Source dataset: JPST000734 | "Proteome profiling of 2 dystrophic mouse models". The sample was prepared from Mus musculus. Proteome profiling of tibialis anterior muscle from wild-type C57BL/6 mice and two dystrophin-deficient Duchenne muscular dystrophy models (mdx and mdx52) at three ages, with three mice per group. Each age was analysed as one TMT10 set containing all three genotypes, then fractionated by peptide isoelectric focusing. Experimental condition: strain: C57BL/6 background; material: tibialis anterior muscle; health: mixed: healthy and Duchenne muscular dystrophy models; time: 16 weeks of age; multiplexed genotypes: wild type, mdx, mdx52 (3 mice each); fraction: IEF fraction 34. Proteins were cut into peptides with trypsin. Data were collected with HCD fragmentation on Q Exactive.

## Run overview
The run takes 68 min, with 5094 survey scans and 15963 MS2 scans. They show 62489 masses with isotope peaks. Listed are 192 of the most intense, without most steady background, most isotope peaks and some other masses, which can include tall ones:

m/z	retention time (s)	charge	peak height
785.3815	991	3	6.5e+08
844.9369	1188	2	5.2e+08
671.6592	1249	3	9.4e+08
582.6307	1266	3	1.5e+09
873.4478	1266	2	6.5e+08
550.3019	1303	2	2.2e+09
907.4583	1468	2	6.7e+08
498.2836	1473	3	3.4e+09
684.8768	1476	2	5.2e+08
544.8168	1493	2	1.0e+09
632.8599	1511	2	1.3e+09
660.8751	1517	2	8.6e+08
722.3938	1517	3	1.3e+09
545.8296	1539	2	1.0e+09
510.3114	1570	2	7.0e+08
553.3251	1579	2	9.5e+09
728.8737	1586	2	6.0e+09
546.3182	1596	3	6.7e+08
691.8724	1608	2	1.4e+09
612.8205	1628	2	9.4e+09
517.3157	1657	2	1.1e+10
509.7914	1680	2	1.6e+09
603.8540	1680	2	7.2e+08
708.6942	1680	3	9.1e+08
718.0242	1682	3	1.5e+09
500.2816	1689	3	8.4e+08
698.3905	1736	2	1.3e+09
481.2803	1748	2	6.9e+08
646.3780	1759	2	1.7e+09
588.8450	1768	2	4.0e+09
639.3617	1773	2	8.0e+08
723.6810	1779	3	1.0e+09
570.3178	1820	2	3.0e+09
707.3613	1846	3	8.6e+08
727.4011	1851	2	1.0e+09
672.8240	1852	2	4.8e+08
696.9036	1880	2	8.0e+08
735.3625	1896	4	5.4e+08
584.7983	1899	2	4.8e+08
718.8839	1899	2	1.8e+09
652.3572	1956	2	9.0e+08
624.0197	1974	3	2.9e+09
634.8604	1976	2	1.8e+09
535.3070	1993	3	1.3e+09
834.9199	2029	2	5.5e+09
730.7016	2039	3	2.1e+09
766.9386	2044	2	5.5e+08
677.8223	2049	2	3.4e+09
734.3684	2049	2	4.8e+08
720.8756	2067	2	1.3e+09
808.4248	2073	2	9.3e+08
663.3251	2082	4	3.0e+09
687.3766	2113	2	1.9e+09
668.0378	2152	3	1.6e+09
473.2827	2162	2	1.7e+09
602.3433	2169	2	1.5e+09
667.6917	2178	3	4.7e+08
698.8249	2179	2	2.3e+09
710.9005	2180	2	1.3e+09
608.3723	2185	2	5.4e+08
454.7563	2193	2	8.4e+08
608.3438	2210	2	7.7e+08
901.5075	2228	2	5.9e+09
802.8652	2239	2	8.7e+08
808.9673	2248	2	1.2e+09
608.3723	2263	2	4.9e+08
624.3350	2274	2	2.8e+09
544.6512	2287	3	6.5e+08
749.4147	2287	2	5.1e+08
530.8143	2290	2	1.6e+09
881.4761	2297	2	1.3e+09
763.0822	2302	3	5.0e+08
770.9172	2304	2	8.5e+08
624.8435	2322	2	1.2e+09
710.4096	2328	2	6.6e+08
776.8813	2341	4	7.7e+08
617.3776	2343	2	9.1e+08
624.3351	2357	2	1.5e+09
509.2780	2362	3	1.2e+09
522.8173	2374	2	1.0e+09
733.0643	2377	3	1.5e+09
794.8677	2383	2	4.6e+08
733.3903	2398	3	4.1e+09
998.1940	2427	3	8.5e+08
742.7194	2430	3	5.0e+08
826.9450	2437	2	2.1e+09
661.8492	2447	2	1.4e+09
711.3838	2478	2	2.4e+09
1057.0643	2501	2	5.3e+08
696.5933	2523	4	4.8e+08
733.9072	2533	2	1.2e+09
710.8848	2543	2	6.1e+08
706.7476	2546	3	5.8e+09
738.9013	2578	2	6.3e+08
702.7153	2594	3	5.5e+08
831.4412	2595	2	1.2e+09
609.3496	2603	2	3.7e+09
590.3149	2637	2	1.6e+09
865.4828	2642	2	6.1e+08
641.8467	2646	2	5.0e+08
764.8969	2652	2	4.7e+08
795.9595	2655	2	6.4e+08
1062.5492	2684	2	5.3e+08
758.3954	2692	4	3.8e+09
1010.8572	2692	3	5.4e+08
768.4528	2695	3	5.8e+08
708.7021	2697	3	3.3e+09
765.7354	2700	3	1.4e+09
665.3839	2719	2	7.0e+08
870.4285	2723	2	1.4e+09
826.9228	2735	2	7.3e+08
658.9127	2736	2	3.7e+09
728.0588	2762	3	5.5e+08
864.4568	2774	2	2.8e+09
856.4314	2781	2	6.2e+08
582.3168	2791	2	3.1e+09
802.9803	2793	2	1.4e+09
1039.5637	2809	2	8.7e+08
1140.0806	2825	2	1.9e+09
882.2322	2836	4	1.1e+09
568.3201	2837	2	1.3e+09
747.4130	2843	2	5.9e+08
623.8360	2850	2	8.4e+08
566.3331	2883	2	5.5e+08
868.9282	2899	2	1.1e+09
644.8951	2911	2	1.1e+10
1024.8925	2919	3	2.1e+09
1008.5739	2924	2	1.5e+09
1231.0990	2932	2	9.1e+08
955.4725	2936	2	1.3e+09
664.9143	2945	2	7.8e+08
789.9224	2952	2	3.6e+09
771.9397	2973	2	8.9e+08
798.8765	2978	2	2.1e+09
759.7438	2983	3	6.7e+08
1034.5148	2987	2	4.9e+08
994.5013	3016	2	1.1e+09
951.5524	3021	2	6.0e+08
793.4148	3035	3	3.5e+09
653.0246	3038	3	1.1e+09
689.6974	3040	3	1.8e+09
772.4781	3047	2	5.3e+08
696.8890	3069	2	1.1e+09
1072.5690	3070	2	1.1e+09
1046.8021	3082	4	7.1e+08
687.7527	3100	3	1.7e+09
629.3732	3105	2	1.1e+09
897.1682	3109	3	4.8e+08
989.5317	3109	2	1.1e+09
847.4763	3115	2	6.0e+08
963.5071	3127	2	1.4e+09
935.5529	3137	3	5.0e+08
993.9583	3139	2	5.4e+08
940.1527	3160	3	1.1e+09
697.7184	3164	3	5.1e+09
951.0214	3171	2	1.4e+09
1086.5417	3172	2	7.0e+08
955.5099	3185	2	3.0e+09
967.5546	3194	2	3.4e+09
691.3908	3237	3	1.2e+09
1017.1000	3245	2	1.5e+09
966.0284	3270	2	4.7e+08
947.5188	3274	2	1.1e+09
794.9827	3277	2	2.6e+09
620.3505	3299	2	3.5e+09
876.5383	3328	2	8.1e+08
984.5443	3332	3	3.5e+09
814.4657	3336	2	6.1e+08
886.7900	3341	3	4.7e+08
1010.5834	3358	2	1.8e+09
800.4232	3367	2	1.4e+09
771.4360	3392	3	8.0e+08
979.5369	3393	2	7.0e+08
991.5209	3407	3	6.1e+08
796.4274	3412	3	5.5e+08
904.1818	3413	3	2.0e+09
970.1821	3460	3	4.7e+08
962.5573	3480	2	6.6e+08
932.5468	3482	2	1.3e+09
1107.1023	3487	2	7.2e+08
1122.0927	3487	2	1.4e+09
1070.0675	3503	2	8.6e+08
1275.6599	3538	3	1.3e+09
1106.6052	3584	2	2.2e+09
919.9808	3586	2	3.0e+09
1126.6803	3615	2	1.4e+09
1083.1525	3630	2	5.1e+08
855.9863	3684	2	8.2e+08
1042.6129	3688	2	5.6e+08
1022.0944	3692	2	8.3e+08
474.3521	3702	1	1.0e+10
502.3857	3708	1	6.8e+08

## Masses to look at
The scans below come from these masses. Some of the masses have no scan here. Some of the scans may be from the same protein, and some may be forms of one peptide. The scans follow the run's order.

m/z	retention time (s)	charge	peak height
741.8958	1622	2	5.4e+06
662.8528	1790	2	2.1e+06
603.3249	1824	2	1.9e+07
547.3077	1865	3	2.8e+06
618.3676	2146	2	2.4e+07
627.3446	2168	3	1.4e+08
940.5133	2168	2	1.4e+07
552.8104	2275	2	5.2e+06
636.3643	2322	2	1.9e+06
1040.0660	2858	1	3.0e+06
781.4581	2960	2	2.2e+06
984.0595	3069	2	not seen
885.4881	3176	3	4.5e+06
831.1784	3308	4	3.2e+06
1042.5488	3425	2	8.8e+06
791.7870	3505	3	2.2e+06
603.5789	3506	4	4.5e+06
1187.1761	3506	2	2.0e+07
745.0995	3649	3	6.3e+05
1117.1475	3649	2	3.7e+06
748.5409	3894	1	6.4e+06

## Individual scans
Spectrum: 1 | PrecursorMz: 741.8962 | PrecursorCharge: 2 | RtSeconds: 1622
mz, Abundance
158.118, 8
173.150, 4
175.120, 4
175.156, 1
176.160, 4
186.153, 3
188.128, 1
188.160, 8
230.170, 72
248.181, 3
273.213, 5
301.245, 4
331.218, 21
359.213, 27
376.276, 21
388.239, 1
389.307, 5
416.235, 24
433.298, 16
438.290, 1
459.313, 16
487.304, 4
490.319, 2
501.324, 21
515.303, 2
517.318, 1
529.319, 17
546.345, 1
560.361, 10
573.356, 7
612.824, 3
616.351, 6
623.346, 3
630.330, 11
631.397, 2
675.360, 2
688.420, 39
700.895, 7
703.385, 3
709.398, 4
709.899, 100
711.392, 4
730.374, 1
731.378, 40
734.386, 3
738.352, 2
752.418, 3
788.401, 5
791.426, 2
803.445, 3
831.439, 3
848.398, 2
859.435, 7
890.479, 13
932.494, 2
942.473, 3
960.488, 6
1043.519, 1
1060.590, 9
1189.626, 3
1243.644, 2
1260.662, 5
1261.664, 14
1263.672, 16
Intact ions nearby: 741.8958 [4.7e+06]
Rank 1: [+229.1629]-EGISDGATM[+15.9949]K[+229.1629]
P(correct): 99%
Matched peaks:
  376.276 y1+
  752.418 y5+
  359.213 b1+
  416.235 b2+
  529.319 b3+
  616.351 b4+
  731.378 b5+
  788.401 b6+
  859.435 b7+
  960.488 b8+
  459.313 y2-CH4SO+
  560.361 y3-CH4SO+
  631.397 y4-CH4SO+
  688.420 y5-CH4SO+
  803.445 y6-CH4SO+
  890.479 y7-CH4SO+
  1060.590 y9-CH4SO+
  942.473 b8-H2O+
  1043.519 b9-CH4SO+
  331.218 a1+
  388.239 a2+
  501.324 a3+
  703.385 a5+
  831.439 a7+
  932.494 a8+
  709.899 p-CH4SO++
  230.170 intact tag

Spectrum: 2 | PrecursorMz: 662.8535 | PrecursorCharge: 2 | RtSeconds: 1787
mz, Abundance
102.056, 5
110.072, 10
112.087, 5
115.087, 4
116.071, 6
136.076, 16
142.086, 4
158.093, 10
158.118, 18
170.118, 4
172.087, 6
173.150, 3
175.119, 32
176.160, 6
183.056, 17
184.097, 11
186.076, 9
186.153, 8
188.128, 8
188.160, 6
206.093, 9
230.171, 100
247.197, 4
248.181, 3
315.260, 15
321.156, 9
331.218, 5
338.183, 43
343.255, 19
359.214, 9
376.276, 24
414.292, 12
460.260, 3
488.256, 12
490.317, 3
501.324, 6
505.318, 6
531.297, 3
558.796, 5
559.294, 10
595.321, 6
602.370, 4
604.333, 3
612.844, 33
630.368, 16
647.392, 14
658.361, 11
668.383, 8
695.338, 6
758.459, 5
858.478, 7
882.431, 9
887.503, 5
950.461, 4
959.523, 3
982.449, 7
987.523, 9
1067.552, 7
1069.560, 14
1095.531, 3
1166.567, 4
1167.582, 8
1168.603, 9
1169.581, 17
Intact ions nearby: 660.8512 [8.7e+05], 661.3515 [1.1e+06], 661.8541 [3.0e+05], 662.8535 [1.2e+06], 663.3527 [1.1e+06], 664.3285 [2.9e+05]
Rank 1: [+229.1629]-IASEK[+100.0160]EYR
P(correct): 90%
Matched peaks:
  175.119 y1+
  338.183 y2+
  695.338 y4+
  982.449 y7+
  343.255 b1+
  414.292 b2+
  501.324 b3+
  630.368 b4+
  858.478 b5+
  987.523 b6+
  158.093 y1-NH3+
  321.156 y2-NH3+
  315.260 a1+
  602.370 a4+
  959.523 a6+
  102.056 imm E
  112.087 imm R-NH3
  136.076 imm Y
  230.171 intact tag

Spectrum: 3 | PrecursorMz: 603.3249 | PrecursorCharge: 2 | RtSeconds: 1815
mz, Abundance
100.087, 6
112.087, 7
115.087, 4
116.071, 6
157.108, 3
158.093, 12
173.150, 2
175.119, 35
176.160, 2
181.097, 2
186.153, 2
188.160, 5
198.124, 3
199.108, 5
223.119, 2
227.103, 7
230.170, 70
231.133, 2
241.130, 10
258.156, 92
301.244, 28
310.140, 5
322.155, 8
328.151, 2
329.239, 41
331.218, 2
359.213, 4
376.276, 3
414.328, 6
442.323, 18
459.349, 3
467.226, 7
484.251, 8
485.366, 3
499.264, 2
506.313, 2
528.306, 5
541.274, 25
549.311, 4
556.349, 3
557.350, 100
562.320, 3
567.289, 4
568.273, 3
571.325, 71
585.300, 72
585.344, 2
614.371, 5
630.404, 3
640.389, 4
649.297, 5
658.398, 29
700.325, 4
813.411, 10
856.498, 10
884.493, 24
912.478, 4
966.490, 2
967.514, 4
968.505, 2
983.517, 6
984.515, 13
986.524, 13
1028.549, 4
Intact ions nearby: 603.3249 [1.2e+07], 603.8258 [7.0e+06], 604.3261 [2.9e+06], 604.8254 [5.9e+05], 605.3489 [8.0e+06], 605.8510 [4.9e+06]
Rank 1: [+229.1629]-VLDTPEM[+15.9949]R
P(correct): 99%
Matched peaks:
  175.119 y1+
  322.155 y2+
  649.297 y5+
  329.239 b1+
  442.323 b2+
  557.350 b3+
  658.398 b4+
  884.493 b6+
  157.108 y1-H2O+
  158.093 y1-NH3+
  258.156 y2-CH4SO+
  484.251 y4-CH4SO+
  585.300 y5-CH4SO+
  700.325 y6-CH4SO+
  813.411 y7-CH4SO+
  640.389 b4-H2O+
  301.244 a1+
  414.328 a2+
  630.404 a4+
  856.498 a6+
  571.325 p-CH4SO++
  310.140 int TPE-H2O
  328.151 int TPE
  112.087 imm R-NH3
  230.170 intact tag

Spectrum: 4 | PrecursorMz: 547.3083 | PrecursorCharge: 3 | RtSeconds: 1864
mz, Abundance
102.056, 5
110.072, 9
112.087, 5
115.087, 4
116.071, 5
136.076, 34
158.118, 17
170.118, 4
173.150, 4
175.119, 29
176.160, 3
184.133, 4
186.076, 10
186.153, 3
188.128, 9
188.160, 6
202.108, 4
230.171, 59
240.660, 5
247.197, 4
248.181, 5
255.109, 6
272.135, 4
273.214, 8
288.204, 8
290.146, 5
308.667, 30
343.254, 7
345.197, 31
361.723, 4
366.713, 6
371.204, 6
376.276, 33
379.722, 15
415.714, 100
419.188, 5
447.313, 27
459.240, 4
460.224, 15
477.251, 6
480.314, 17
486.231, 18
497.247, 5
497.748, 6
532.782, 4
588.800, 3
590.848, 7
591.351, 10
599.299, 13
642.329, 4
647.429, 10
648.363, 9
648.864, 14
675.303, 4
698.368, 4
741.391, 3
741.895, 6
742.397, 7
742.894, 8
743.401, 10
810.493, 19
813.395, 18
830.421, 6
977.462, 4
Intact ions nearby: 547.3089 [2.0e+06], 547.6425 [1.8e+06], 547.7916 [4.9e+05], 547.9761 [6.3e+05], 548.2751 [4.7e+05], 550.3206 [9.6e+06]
Rank 1: [+229.1629]-DDRVDYVTAK[+229.1629]
P(correct): 99%
Matched peaks:
  376.276 y1+
  447.313 y2+
  647.429 y4+
  810.493 y5+
  590.848 y8++
  648.363 y9++
  345.197 b1+
  460.224 b2+
  308.667 b3++
  830.421 b5+
  415.714 b5++
  497.247 b6++
  599.299 b3-NH3+
  698.368 b4-NH3+
  813.395 b5-NH3+
  272.135 int DR
  371.204 int DRV
  486.231 int DRVD
  112.087 imm R-NH3
  136.076 imm Y
  230.171 intact tag
  591.351 y8++ M+1
  648.864 y9++ M+1

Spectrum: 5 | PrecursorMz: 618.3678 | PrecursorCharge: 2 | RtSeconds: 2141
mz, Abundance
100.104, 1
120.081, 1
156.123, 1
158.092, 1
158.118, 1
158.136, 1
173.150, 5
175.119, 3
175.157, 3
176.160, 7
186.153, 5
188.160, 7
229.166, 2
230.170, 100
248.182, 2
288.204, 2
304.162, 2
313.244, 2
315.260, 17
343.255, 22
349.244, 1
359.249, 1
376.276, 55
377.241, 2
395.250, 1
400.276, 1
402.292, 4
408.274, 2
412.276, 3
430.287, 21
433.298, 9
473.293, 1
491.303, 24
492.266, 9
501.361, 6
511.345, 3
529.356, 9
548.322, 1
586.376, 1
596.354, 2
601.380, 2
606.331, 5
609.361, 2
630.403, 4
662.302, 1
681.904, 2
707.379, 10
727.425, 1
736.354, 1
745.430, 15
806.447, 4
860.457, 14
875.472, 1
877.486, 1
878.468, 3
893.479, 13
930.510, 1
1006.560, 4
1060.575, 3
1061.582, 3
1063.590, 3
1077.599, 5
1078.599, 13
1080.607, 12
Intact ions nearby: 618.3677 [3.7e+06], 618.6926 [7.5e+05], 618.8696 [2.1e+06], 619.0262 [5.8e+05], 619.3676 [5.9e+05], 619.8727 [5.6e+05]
Rank 1: [+229.1629]-LSVTDDK[+229.1629]
P(correct): 99%
Matched peaks:
  376.276 y1+
  491.303 y2+
  606.331 y3+
  707.379 y4+
  806.447 y5+
  893.479 y6+
  343.255 b1+
  430.287 b2+
  529.356 b3+
  630.403 b4+
  745.430 b5+
  860.457 b6+
  359.249 y1-NH3+
  473.293 y2-H2O+
  875.472 y6-H2O+
  412.276 b2-H2O+
  511.345 b3-H2O+
  727.425 b5-H2O+
  315.260 a1+
  402.292 a2+
  501.361 a3+
  609.361 p-H2O++
  230.170 intact tag

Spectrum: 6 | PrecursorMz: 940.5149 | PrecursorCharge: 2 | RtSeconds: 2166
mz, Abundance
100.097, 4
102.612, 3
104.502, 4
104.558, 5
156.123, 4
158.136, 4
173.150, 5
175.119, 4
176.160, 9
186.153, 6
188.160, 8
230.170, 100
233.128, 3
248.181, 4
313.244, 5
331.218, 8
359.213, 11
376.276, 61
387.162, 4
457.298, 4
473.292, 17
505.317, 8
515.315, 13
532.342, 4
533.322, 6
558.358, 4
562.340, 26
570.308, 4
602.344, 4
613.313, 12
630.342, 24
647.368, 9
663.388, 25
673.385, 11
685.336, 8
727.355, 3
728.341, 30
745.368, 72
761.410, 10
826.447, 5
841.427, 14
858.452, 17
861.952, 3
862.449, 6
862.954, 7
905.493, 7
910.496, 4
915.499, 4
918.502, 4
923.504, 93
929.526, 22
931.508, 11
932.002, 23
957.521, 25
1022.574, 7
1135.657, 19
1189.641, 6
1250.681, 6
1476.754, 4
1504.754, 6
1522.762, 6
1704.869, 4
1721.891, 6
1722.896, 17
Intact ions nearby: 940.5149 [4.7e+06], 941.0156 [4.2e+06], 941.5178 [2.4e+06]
Rank 1: [+229.1629]-ERDDLVPYTGEK[+229.1629]
P(correct): 99%
Matched peaks:
  376.276 y1+
  505.317 y2+
  562.340 y3+
  663.388 y4+
  826.447 y5+
  923.504 y6+
  1022.574 y7+
  1135.657 y8+
  1250.681 y9+
  761.410 y11++
  359.213 b1+
  515.315 b2+
  630.342 b3+
  745.368 b4+
  858.452 b5+
  957.521 b6+
  1504.754 b11+
  905.493 y6-H2O+
  613.313 b3-NH3+
  727.355 b4-H2O+
  728.341 b4-NH3+
  841.427 b5-NH3+
  331.218 a1+
  602.344 a3+
  929.526 a6+
  1476.754 a11+
  931.508 p-H2O++
  932.002 p-NH3++
  387.162 int RDD
  230.170 intact tag

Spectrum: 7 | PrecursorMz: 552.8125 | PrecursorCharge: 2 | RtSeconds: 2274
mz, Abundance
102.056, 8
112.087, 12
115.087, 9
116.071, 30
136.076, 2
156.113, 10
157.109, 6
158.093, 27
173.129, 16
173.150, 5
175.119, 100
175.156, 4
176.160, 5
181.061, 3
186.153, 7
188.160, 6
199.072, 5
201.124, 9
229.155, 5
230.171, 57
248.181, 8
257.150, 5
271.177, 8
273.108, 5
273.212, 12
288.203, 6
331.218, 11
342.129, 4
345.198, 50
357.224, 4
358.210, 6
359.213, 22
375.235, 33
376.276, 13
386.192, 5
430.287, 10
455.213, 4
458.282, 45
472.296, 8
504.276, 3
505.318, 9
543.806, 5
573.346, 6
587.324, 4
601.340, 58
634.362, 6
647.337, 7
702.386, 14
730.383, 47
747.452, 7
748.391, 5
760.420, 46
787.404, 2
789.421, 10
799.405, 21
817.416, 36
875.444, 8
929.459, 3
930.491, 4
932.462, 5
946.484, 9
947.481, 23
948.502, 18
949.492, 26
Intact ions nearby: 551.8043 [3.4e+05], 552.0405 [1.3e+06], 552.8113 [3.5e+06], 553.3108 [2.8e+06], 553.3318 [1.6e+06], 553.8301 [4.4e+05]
Rank 1: [+229.1629]-DLE[+14.0157]ESIR
P(correct): 90%
Matched peaks:
  175.119 y1+
  288.203 y2+
  375.235 y3+
  504.276 y4+
  647.337 y5+
  760.420 y6+
  345.198 b1+
  458.282 b2+
  601.340 b3+
  730.383 b4+
  817.416 b5+
  930.491 b6+
  157.109 y1-H2O+
  158.093 y1-NH3+
  271.177 y2-NH3+
  357.224 y3-H2O+
  358.210 y3-NH3+
  799.405 b5-H2O+
  430.287 a2+
  573.346 a3+
  702.386 a4+
  789.421 a5+
  543.806 p-H2O++
  173.129 int SI-CO
  201.124 int SI
  229.155 int LE[+14.0157]-CO
  257.150 int LE[+14.0157]
  273.108 int E[+14.0157]E
  386.192 int LE[+14.0157]E
  102.056 imm E
  112.087 imm R-NH3
  230.171 intact tag

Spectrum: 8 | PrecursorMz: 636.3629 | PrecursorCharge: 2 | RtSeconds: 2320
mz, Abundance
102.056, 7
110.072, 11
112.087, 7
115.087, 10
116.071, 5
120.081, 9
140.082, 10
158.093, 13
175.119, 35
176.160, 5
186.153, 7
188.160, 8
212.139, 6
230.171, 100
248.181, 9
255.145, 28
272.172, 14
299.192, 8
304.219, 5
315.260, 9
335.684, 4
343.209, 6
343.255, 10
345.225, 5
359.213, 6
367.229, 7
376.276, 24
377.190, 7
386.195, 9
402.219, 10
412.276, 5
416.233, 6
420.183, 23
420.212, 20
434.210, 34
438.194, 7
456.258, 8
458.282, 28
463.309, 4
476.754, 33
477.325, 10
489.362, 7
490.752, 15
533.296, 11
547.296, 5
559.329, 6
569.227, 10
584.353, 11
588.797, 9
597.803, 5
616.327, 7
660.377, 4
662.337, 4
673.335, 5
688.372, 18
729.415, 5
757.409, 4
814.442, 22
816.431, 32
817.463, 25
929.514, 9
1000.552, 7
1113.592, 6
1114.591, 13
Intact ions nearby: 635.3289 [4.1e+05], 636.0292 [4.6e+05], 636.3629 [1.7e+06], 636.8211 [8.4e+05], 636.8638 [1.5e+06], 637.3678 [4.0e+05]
Rank 1: [+229.1629]-LDTEQLAPR
P(correct): 99%
Matched peaks:
  175.119 y1+
  272.172 y2+
  343.209 y3+
  584.353 y5+
  814.442 y7+
  343.255 b1+
  458.282 b2+
  559.329 b3+
  688.372 b4+
  816.431 b5+
  929.514 b6+
  1000.552 b7+
  158.093 y1-NH3+
  255.145 y2-NH3+
  315.260 a1+
  660.377 a4+
  102.056 imm E
  112.087 imm R-NH3
  230.171 intact tag

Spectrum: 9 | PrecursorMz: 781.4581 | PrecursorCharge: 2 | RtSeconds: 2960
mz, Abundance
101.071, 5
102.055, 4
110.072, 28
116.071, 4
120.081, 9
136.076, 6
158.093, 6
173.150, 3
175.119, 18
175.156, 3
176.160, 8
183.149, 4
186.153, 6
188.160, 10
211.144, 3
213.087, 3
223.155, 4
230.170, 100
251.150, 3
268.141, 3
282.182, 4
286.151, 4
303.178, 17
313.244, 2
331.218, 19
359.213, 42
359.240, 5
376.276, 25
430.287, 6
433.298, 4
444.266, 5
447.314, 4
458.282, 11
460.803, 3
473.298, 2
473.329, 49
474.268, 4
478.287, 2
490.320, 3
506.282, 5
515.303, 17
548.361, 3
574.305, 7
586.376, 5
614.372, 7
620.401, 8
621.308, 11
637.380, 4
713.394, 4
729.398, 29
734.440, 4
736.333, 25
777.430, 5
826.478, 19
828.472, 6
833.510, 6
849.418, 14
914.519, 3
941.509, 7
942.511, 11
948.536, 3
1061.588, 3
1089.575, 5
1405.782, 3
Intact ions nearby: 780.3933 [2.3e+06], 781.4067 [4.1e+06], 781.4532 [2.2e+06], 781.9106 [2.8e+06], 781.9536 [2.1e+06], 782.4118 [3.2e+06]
Rank 1: [+229.1629]-EVGVDVNFPK[+229.1629]
P(correct): 99%
Matched peaks:
  376.276 y1+
  473.329 y2+
  620.401 y3+
  734.440 y4+
  833.510 y5+
  948.536 y6+
  359.213 b1+
  458.282 b2+
  515.303 b3+
  614.372 b4+
  729.398 b5+
  828.472 b6+
  942.511 b7+
  1089.575 b8+
  331.218 a1+
  430.287 a2+
  586.376 a4+
  914.519 a7+
  1061.588 a8+
  102.055 imm E
  120.081 imm F
  230.170 intact tag
Another precursor seems to contribute: [+229.1629]-EFDDLPLAEQR (2+), giving y1+ 175.119, y2+ 303.178, b2+ 506.282, b3+ 621.308, y6+ 713.394, b4+ 736.333, y7+ 826.478, b5+ 849.418, y8+ 941.509

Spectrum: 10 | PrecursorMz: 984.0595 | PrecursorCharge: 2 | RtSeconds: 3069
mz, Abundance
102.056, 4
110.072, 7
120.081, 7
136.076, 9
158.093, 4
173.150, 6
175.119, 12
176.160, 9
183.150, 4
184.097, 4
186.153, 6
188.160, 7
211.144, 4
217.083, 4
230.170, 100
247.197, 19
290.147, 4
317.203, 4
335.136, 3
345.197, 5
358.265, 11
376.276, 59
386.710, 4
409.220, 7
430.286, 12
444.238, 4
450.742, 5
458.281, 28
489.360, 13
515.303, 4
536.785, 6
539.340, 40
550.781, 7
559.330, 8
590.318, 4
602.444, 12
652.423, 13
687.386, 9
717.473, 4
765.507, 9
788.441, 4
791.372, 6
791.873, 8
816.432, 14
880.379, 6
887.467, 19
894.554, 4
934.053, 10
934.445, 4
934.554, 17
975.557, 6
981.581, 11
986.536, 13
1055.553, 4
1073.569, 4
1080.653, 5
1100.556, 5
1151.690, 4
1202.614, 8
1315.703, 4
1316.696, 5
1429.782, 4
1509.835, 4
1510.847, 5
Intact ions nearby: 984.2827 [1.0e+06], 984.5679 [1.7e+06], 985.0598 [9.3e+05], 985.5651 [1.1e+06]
Rank 1: [+229.1629]-K[+100.0160]TQEAVSELIYK[+229.1629]
P(correct): 90%
Matched peaks:
  376.276 y1+
  539.340 y2+
  652.423 y3+
  765.507 y4+
  894.554 y5+
  981.581 y6+
  1080.653 y7+
  1151.690 y8+
  1509.835 y11+
  458.281 b1+
  559.330 b2+
  687.386 b3+
  816.432 b4+
  887.467 b5+
  986.536 b6+
  1073.569 b7+
  1202.614 b8+
  1315.703 b9+
  358.265 y1-H2O+
  1055.553 b7-H2O+
  430.286 a1+
  788.441 a4+
  217.083 int SE
  102.056 imm E
  136.076 imm Y
  230.170 intact tag
  1316.696 b9+ M+1
  1510.847 y11+ M+1

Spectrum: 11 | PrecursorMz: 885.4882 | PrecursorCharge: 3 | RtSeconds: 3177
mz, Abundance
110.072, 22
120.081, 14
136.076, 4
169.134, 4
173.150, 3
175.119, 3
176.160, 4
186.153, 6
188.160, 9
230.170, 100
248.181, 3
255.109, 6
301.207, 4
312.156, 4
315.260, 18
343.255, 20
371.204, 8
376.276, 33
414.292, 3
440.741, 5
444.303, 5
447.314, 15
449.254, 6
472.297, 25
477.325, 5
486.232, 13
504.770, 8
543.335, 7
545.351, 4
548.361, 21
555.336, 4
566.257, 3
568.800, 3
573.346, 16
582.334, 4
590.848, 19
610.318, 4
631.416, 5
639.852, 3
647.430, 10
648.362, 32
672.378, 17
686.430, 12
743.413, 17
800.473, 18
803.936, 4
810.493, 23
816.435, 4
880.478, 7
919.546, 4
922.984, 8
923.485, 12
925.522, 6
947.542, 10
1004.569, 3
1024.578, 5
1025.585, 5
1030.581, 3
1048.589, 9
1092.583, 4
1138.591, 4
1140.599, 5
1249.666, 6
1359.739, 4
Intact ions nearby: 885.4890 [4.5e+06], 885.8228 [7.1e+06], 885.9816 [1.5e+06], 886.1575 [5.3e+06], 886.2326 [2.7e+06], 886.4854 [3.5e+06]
Relative to scan 4, this peptide measures about 1014.54 Da heavier. Recurring here: that scan's y1+, y2+, y4+, y5+, y8++ and y9++. Shifted by that mass, divided by the ion's charge: scan 4's b1+ to 1359.739 (b10+ here), b5++ to 922.984 (b14++ here).
Rank 1: [+229.1629]-IETLNFTPVDDRVDYVTAK[+229.1629]
P(correct): 99%
Matched peaks:
  376.276 y1+
  447.314 y2+
  548.361 y3+
  647.430 y4+
  810.493 y5+
  925.522 y6+
  590.848 y8++
  648.362 y9++
  803.936 y12++
  343.255 b1+
  472.297 b2+
  573.346 b3+
  686.430 b4+
  800.473 b5+
  947.542 b6+
  1048.589 b7+
  1359.739 b10+
  922.984 b14++
  582.334 y8-NH3++
  639.852 y9-NH3++
  555.336 b3-H2O+
  1030.581 b7-H2O+
  315.260 a1+
  444.303 a2+
  545.351 a3+
  919.546 a6+
  312.156 int PVD
  371.204 int DRV
  486.232 int VDDR
  120.081 imm F
  136.076 imm Y
  230.170 intact tag
  923.485 b14++ M+1

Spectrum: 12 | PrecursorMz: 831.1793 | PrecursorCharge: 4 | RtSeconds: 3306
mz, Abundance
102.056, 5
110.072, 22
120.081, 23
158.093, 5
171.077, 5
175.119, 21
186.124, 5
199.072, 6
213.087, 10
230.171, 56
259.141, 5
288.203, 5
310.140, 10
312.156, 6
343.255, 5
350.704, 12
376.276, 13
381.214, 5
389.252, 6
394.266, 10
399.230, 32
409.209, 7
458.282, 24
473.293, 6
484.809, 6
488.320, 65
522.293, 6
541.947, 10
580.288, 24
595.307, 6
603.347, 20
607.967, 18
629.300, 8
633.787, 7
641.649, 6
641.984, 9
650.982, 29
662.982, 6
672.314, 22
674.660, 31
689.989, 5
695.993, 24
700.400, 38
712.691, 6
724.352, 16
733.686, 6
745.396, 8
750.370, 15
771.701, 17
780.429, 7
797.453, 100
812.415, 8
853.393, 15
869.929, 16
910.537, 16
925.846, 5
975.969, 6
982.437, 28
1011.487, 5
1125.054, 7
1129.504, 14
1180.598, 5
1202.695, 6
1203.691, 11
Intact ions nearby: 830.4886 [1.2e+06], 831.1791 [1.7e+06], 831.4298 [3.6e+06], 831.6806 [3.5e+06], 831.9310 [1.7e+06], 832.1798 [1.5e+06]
Rank 1: [+229.1629]-FW[+31.9898]EEEFHK[+229.1629]DM[+15.9949]EALNVLPPDVLTR
P(correct): 90%
Matched peaks:
  175.119 y1+
  389.252 y3+
  488.320 y4+
  603.347 y5+
  700.400 y6+
  350.704 y6++
  797.453 y7+
  399.230 y7++
  910.537 y8+
  595.307 b2+
  724.352 b3+
  853.393 b4+
  982.437 b5+
  1129.504 b6+
  633.787 b7++
  812.415 b8++
  541.947 b8+++
  869.929 b9++
  580.288 b9+++
  629.300 b10+++
  672.314 b11+++
  695.993 b12+++
  733.686 b13+++
  771.701 b14+++
  158.093 y1-NH3+
  259.141 y2-NH3+
  186.124 y3-H2O++
  780.429 y7-NH3+
  213.087 int PD
  310.140 int PPD
  312.156 int PDV
  409.209 int PPDV
  473.293 int K[+229.1629]D
  522.293 int PPDVL
  102.056 imm E
  110.072 imm H
  120.081 imm F
  230.171 intact tag

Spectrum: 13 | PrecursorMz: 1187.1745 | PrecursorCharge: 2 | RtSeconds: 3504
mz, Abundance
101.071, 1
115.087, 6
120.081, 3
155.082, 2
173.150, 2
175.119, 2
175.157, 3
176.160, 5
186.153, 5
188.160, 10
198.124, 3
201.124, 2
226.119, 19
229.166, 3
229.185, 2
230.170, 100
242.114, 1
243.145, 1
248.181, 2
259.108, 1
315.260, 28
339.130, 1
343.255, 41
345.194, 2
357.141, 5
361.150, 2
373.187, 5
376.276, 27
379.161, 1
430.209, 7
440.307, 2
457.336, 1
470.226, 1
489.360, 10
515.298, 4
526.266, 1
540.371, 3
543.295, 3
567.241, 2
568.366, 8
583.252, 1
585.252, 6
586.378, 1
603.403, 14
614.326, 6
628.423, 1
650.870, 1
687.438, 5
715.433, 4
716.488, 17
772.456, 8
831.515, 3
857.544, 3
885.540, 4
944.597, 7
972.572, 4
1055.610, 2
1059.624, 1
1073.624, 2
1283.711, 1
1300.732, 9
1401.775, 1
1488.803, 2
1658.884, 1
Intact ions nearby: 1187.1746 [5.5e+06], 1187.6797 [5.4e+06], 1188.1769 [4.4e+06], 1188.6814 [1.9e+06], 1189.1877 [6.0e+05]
Rank 1: [+229.1629]-LPQFGISTPGSDLDINIK[+229.1629]
P(correct): 99%
Matched peaks:
  376.276 y1+
  489.360 y2+
  603.403 y3+
  716.488 y4+
  831.515 y5+
  944.597 y6+
  1059.624 y7+
  1300.732 y10+
  650.870 y10++
  1401.775 y11+
  1488.803 y12+
  343.255 b1+
  440.307 b2+
  568.366 b3+
  715.433 b4+
  772.456 b5+
  885.540 b6+
  972.572 b7+
  1073.624 b8+
  586.378 y3-NH3+
  1283.711 y10-NH3+
  1055.610 b8-H2O+
  315.260 a1+
  540.371 a3+
  687.438 a4+
  857.544 a6+
  155.082 int PG
  198.124 int PQ-CO
  201.124 int IS
  226.119 int PQ
  242.114 int PGS
  357.141 int PGSD
  373.187 int PQF
  430.209 int PQFG
  470.226 int PGSDL
  543.295 int PQFGI
  585.252 int PGSDLD
  101.071 imm Q
  120.081 imm F
  230.170 intact tag

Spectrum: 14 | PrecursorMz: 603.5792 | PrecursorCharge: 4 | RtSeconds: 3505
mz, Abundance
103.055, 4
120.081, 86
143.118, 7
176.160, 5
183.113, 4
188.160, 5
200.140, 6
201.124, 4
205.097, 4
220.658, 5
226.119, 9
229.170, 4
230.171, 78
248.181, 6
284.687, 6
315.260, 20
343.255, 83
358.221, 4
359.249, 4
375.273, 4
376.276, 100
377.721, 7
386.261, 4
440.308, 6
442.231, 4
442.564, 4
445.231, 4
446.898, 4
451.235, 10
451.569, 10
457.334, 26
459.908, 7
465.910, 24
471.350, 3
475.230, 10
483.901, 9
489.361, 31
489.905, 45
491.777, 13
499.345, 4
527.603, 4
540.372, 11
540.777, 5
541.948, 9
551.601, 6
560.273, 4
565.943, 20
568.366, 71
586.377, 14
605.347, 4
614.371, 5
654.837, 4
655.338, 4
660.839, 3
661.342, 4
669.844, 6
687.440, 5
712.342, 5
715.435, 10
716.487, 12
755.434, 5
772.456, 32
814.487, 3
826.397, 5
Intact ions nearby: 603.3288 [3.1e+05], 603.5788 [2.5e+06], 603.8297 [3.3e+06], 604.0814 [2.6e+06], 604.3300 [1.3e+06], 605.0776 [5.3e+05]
Against scan 13, this peptide measures about 37.95 Da heavier. The peaks in common include scan 13's b1+, b2+, b3+, b4+, b5+, y1+, y2+ and y4+. Moved by the same mass, divided by the ion's charge: that scan's y10++ to 669.844.
Rank 1: [+229.1629]-LPQFGISTPGSDLDINIK[+229.1629] with a calcium ion in place of two protons (+37.947 Da); the site is not settled
P(correct): 90%
Matched peaks:
  376.276 y1+
  489.361 y2+
  716.487 y4+
  491.777 y6++
  669.844 y10++
  343.255 b1+
  440.308 b2+
  568.366 b3+
  715.435 b4+
  772.456 b5+
  359.249 y1-NH3+
  471.350 y2-H2O+
  586.377 y3-NH3+
  540.777 y7-NH3++
  660.839 y10-H2O++
  755.434 b5-NH3+
  315.260 a1+
  540.372 a3+
  687.440 a4+
  183.113 int IS-H2O
  201.124 int IS
  205.097 int FG
  226.119 int PQ
  120.081 imm F
  230.171 intact tag
  661.342 y10-H2O++ M+1

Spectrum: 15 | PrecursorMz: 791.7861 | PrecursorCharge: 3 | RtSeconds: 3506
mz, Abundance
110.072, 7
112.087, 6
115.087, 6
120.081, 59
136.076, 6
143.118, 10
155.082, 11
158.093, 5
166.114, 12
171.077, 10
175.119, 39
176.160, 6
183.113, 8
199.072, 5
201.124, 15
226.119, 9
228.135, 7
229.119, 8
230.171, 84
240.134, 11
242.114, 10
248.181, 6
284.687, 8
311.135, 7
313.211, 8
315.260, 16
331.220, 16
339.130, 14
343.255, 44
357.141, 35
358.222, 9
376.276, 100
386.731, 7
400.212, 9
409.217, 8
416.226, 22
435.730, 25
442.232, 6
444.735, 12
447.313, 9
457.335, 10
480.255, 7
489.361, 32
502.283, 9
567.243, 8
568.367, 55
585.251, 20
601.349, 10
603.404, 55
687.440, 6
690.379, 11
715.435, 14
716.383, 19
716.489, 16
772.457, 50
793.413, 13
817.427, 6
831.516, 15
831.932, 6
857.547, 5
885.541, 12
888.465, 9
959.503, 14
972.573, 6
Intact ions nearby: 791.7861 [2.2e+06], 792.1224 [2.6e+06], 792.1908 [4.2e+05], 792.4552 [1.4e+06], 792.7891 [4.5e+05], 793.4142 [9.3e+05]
Same neutral mass as scan 13, at another charge and at about the same time. The peaks in common include scan 13's b5+, b6+, b7+, y1+, y2+, y3+, y4+ and y5+.
Rank 1: [+229.1629]-LPQFGISTPGSDLDINIK[+229.1629]
P(correct): 99%
Matched peaks:
  376.276 y1+
  489.361 y2+
  603.404 y3+
  716.489 y4+
  831.516 y5+
  343.255 b1+
  568.367 b3+
  715.435 b4+
  772.457 b5+
  885.541 b6+
  972.573 b7+
  315.260 a1+
  687.440 a4+
  857.547 a6+
  155.082 int PG
  183.113 int IS-H2O
  201.124 int IS
  226.119 int PQ
  228.135 int IN
  229.119 int DL
  242.114 int PGS
  357.141 int PGSD
  585.251 int PGSDLD
  120.081 imm F
  230.171 intact tag

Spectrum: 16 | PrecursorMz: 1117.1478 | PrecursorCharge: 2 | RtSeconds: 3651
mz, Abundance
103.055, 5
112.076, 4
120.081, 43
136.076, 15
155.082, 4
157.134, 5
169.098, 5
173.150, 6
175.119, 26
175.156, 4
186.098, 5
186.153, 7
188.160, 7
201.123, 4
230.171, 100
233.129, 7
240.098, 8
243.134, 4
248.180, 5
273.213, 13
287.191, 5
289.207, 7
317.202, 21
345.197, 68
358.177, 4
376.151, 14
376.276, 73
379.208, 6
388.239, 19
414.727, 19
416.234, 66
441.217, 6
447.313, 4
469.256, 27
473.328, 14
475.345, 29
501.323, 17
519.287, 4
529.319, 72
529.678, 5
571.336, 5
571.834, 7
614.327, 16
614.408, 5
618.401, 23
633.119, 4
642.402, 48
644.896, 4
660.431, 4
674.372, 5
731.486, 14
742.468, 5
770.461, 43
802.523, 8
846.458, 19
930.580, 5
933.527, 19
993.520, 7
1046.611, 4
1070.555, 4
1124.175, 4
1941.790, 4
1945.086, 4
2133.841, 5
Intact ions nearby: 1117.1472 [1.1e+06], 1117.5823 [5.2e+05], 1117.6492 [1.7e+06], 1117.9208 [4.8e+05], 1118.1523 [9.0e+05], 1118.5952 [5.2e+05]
Rank 1: [+229.1629]-DALLQYLEQQALE[+14.0157]VK[+229.1629]
P(correct): 90%
Matched peaks:
  376.276 y1+
  475.345 y2+
  618.401 y3+
  731.486 y4+
  802.523 y5+
  930.580 y6+
  345.197 b1+
  416.234 b2+
  529.319 b3+
  642.402 b4+
  770.461 b5+
  933.527 b6+
  1046.611 b7+
  317.202 a1+
  388.239 a2+
  501.323 a3+
  614.408 a4+
  742.468 a5+
  243.134 int LE
  136.076 imm Y
  230.171 intact tag

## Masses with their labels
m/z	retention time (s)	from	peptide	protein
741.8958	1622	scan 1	[+229.1629]-EGISDGATM[+15.9949]K[+229.1629]	Akt2
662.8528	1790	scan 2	[+229.1629]-IASEK[+100.0160]EYR	Neb
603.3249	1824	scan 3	[+229.1629]-VLDTPEM[+15.9949]R	Neb
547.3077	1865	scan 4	[+229.1629]-DDRVDYVTAK[+229.1629]	Neb
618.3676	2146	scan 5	[+229.1629]-LSVTDDK[+229.1629]	Neb
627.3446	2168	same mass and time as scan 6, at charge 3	[+229.1629]-ERDDLVPYTGEK[+229.1629]	Tmod4
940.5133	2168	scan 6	[+229.1629]-ERDDLVPYTGEK[+229.1629]	Tmod4
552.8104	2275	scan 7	[+229.1629]-DLE[+14.0157]ESIR	Neb
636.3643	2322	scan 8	[+229.1629]-LDTEQLAPR	Tlk2
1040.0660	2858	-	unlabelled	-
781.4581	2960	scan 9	[+229.1629]-EVGVDVNFPK[+229.1629]	Ahnak
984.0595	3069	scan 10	[+229.1629]-K[+100.0160]TQEAVSELIYK[+229.1629]	Neb
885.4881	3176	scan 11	[+229.1629]-IETLNFTPVDDRVDYVTAK[+229.1629]	Neb
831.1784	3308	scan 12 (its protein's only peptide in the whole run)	[+229.1629]-FW[+31.9898]EEEFHK[+229.1629]DM[+15.9949]EALNVLPPDVLTR	Cars1 (rests on one peptide)
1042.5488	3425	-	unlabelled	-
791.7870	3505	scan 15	[+229.1629]-LPQFGISTPGSDLDINIK[+229.1629]	Ahnak
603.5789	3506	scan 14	[+229.1629]-LPQFGISTPGSDLDINIK[+229.1629] with a calcium ion in place of two protons (+37.947 Da); the site is not settled	Ahnak
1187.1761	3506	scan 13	[+229.1629]-LPQFGISTPGSDLDINIK[+229.1629]	Ahnak
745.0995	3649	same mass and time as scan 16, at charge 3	[+229.1629]-DALLQYLEQQALE[+14.0157]VK[+229.1629]	Tmod4
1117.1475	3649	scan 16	[+229.1629]-DALLQYLEQQALE[+14.0157]VK[+229.1629]	Tmod4
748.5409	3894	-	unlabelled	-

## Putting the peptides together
- Scans 2, 3, 4, 5, 7, 10 and 11: 7 peptides of Nebulin (Neb, A0A571BF58). These scans cover residues 4875-4893, 5770-5781, 6353-6359, 6727-6734, 6736-6742 and 7269-7276 of its 7523 residues.
- Scans 6 and 16: 2 peptides of Tropomodulin-4 (Tmod4, Q9JLH8). These scans cover residues 66-92 of its 345 residues.
- Scans 9, 13, 14 and 15: 2 peptides of AHNAK nucleoprotein (Ahnak, E9Q616). These scans cover residues 5188-5205 and 5450-5459 of its 5656 residues.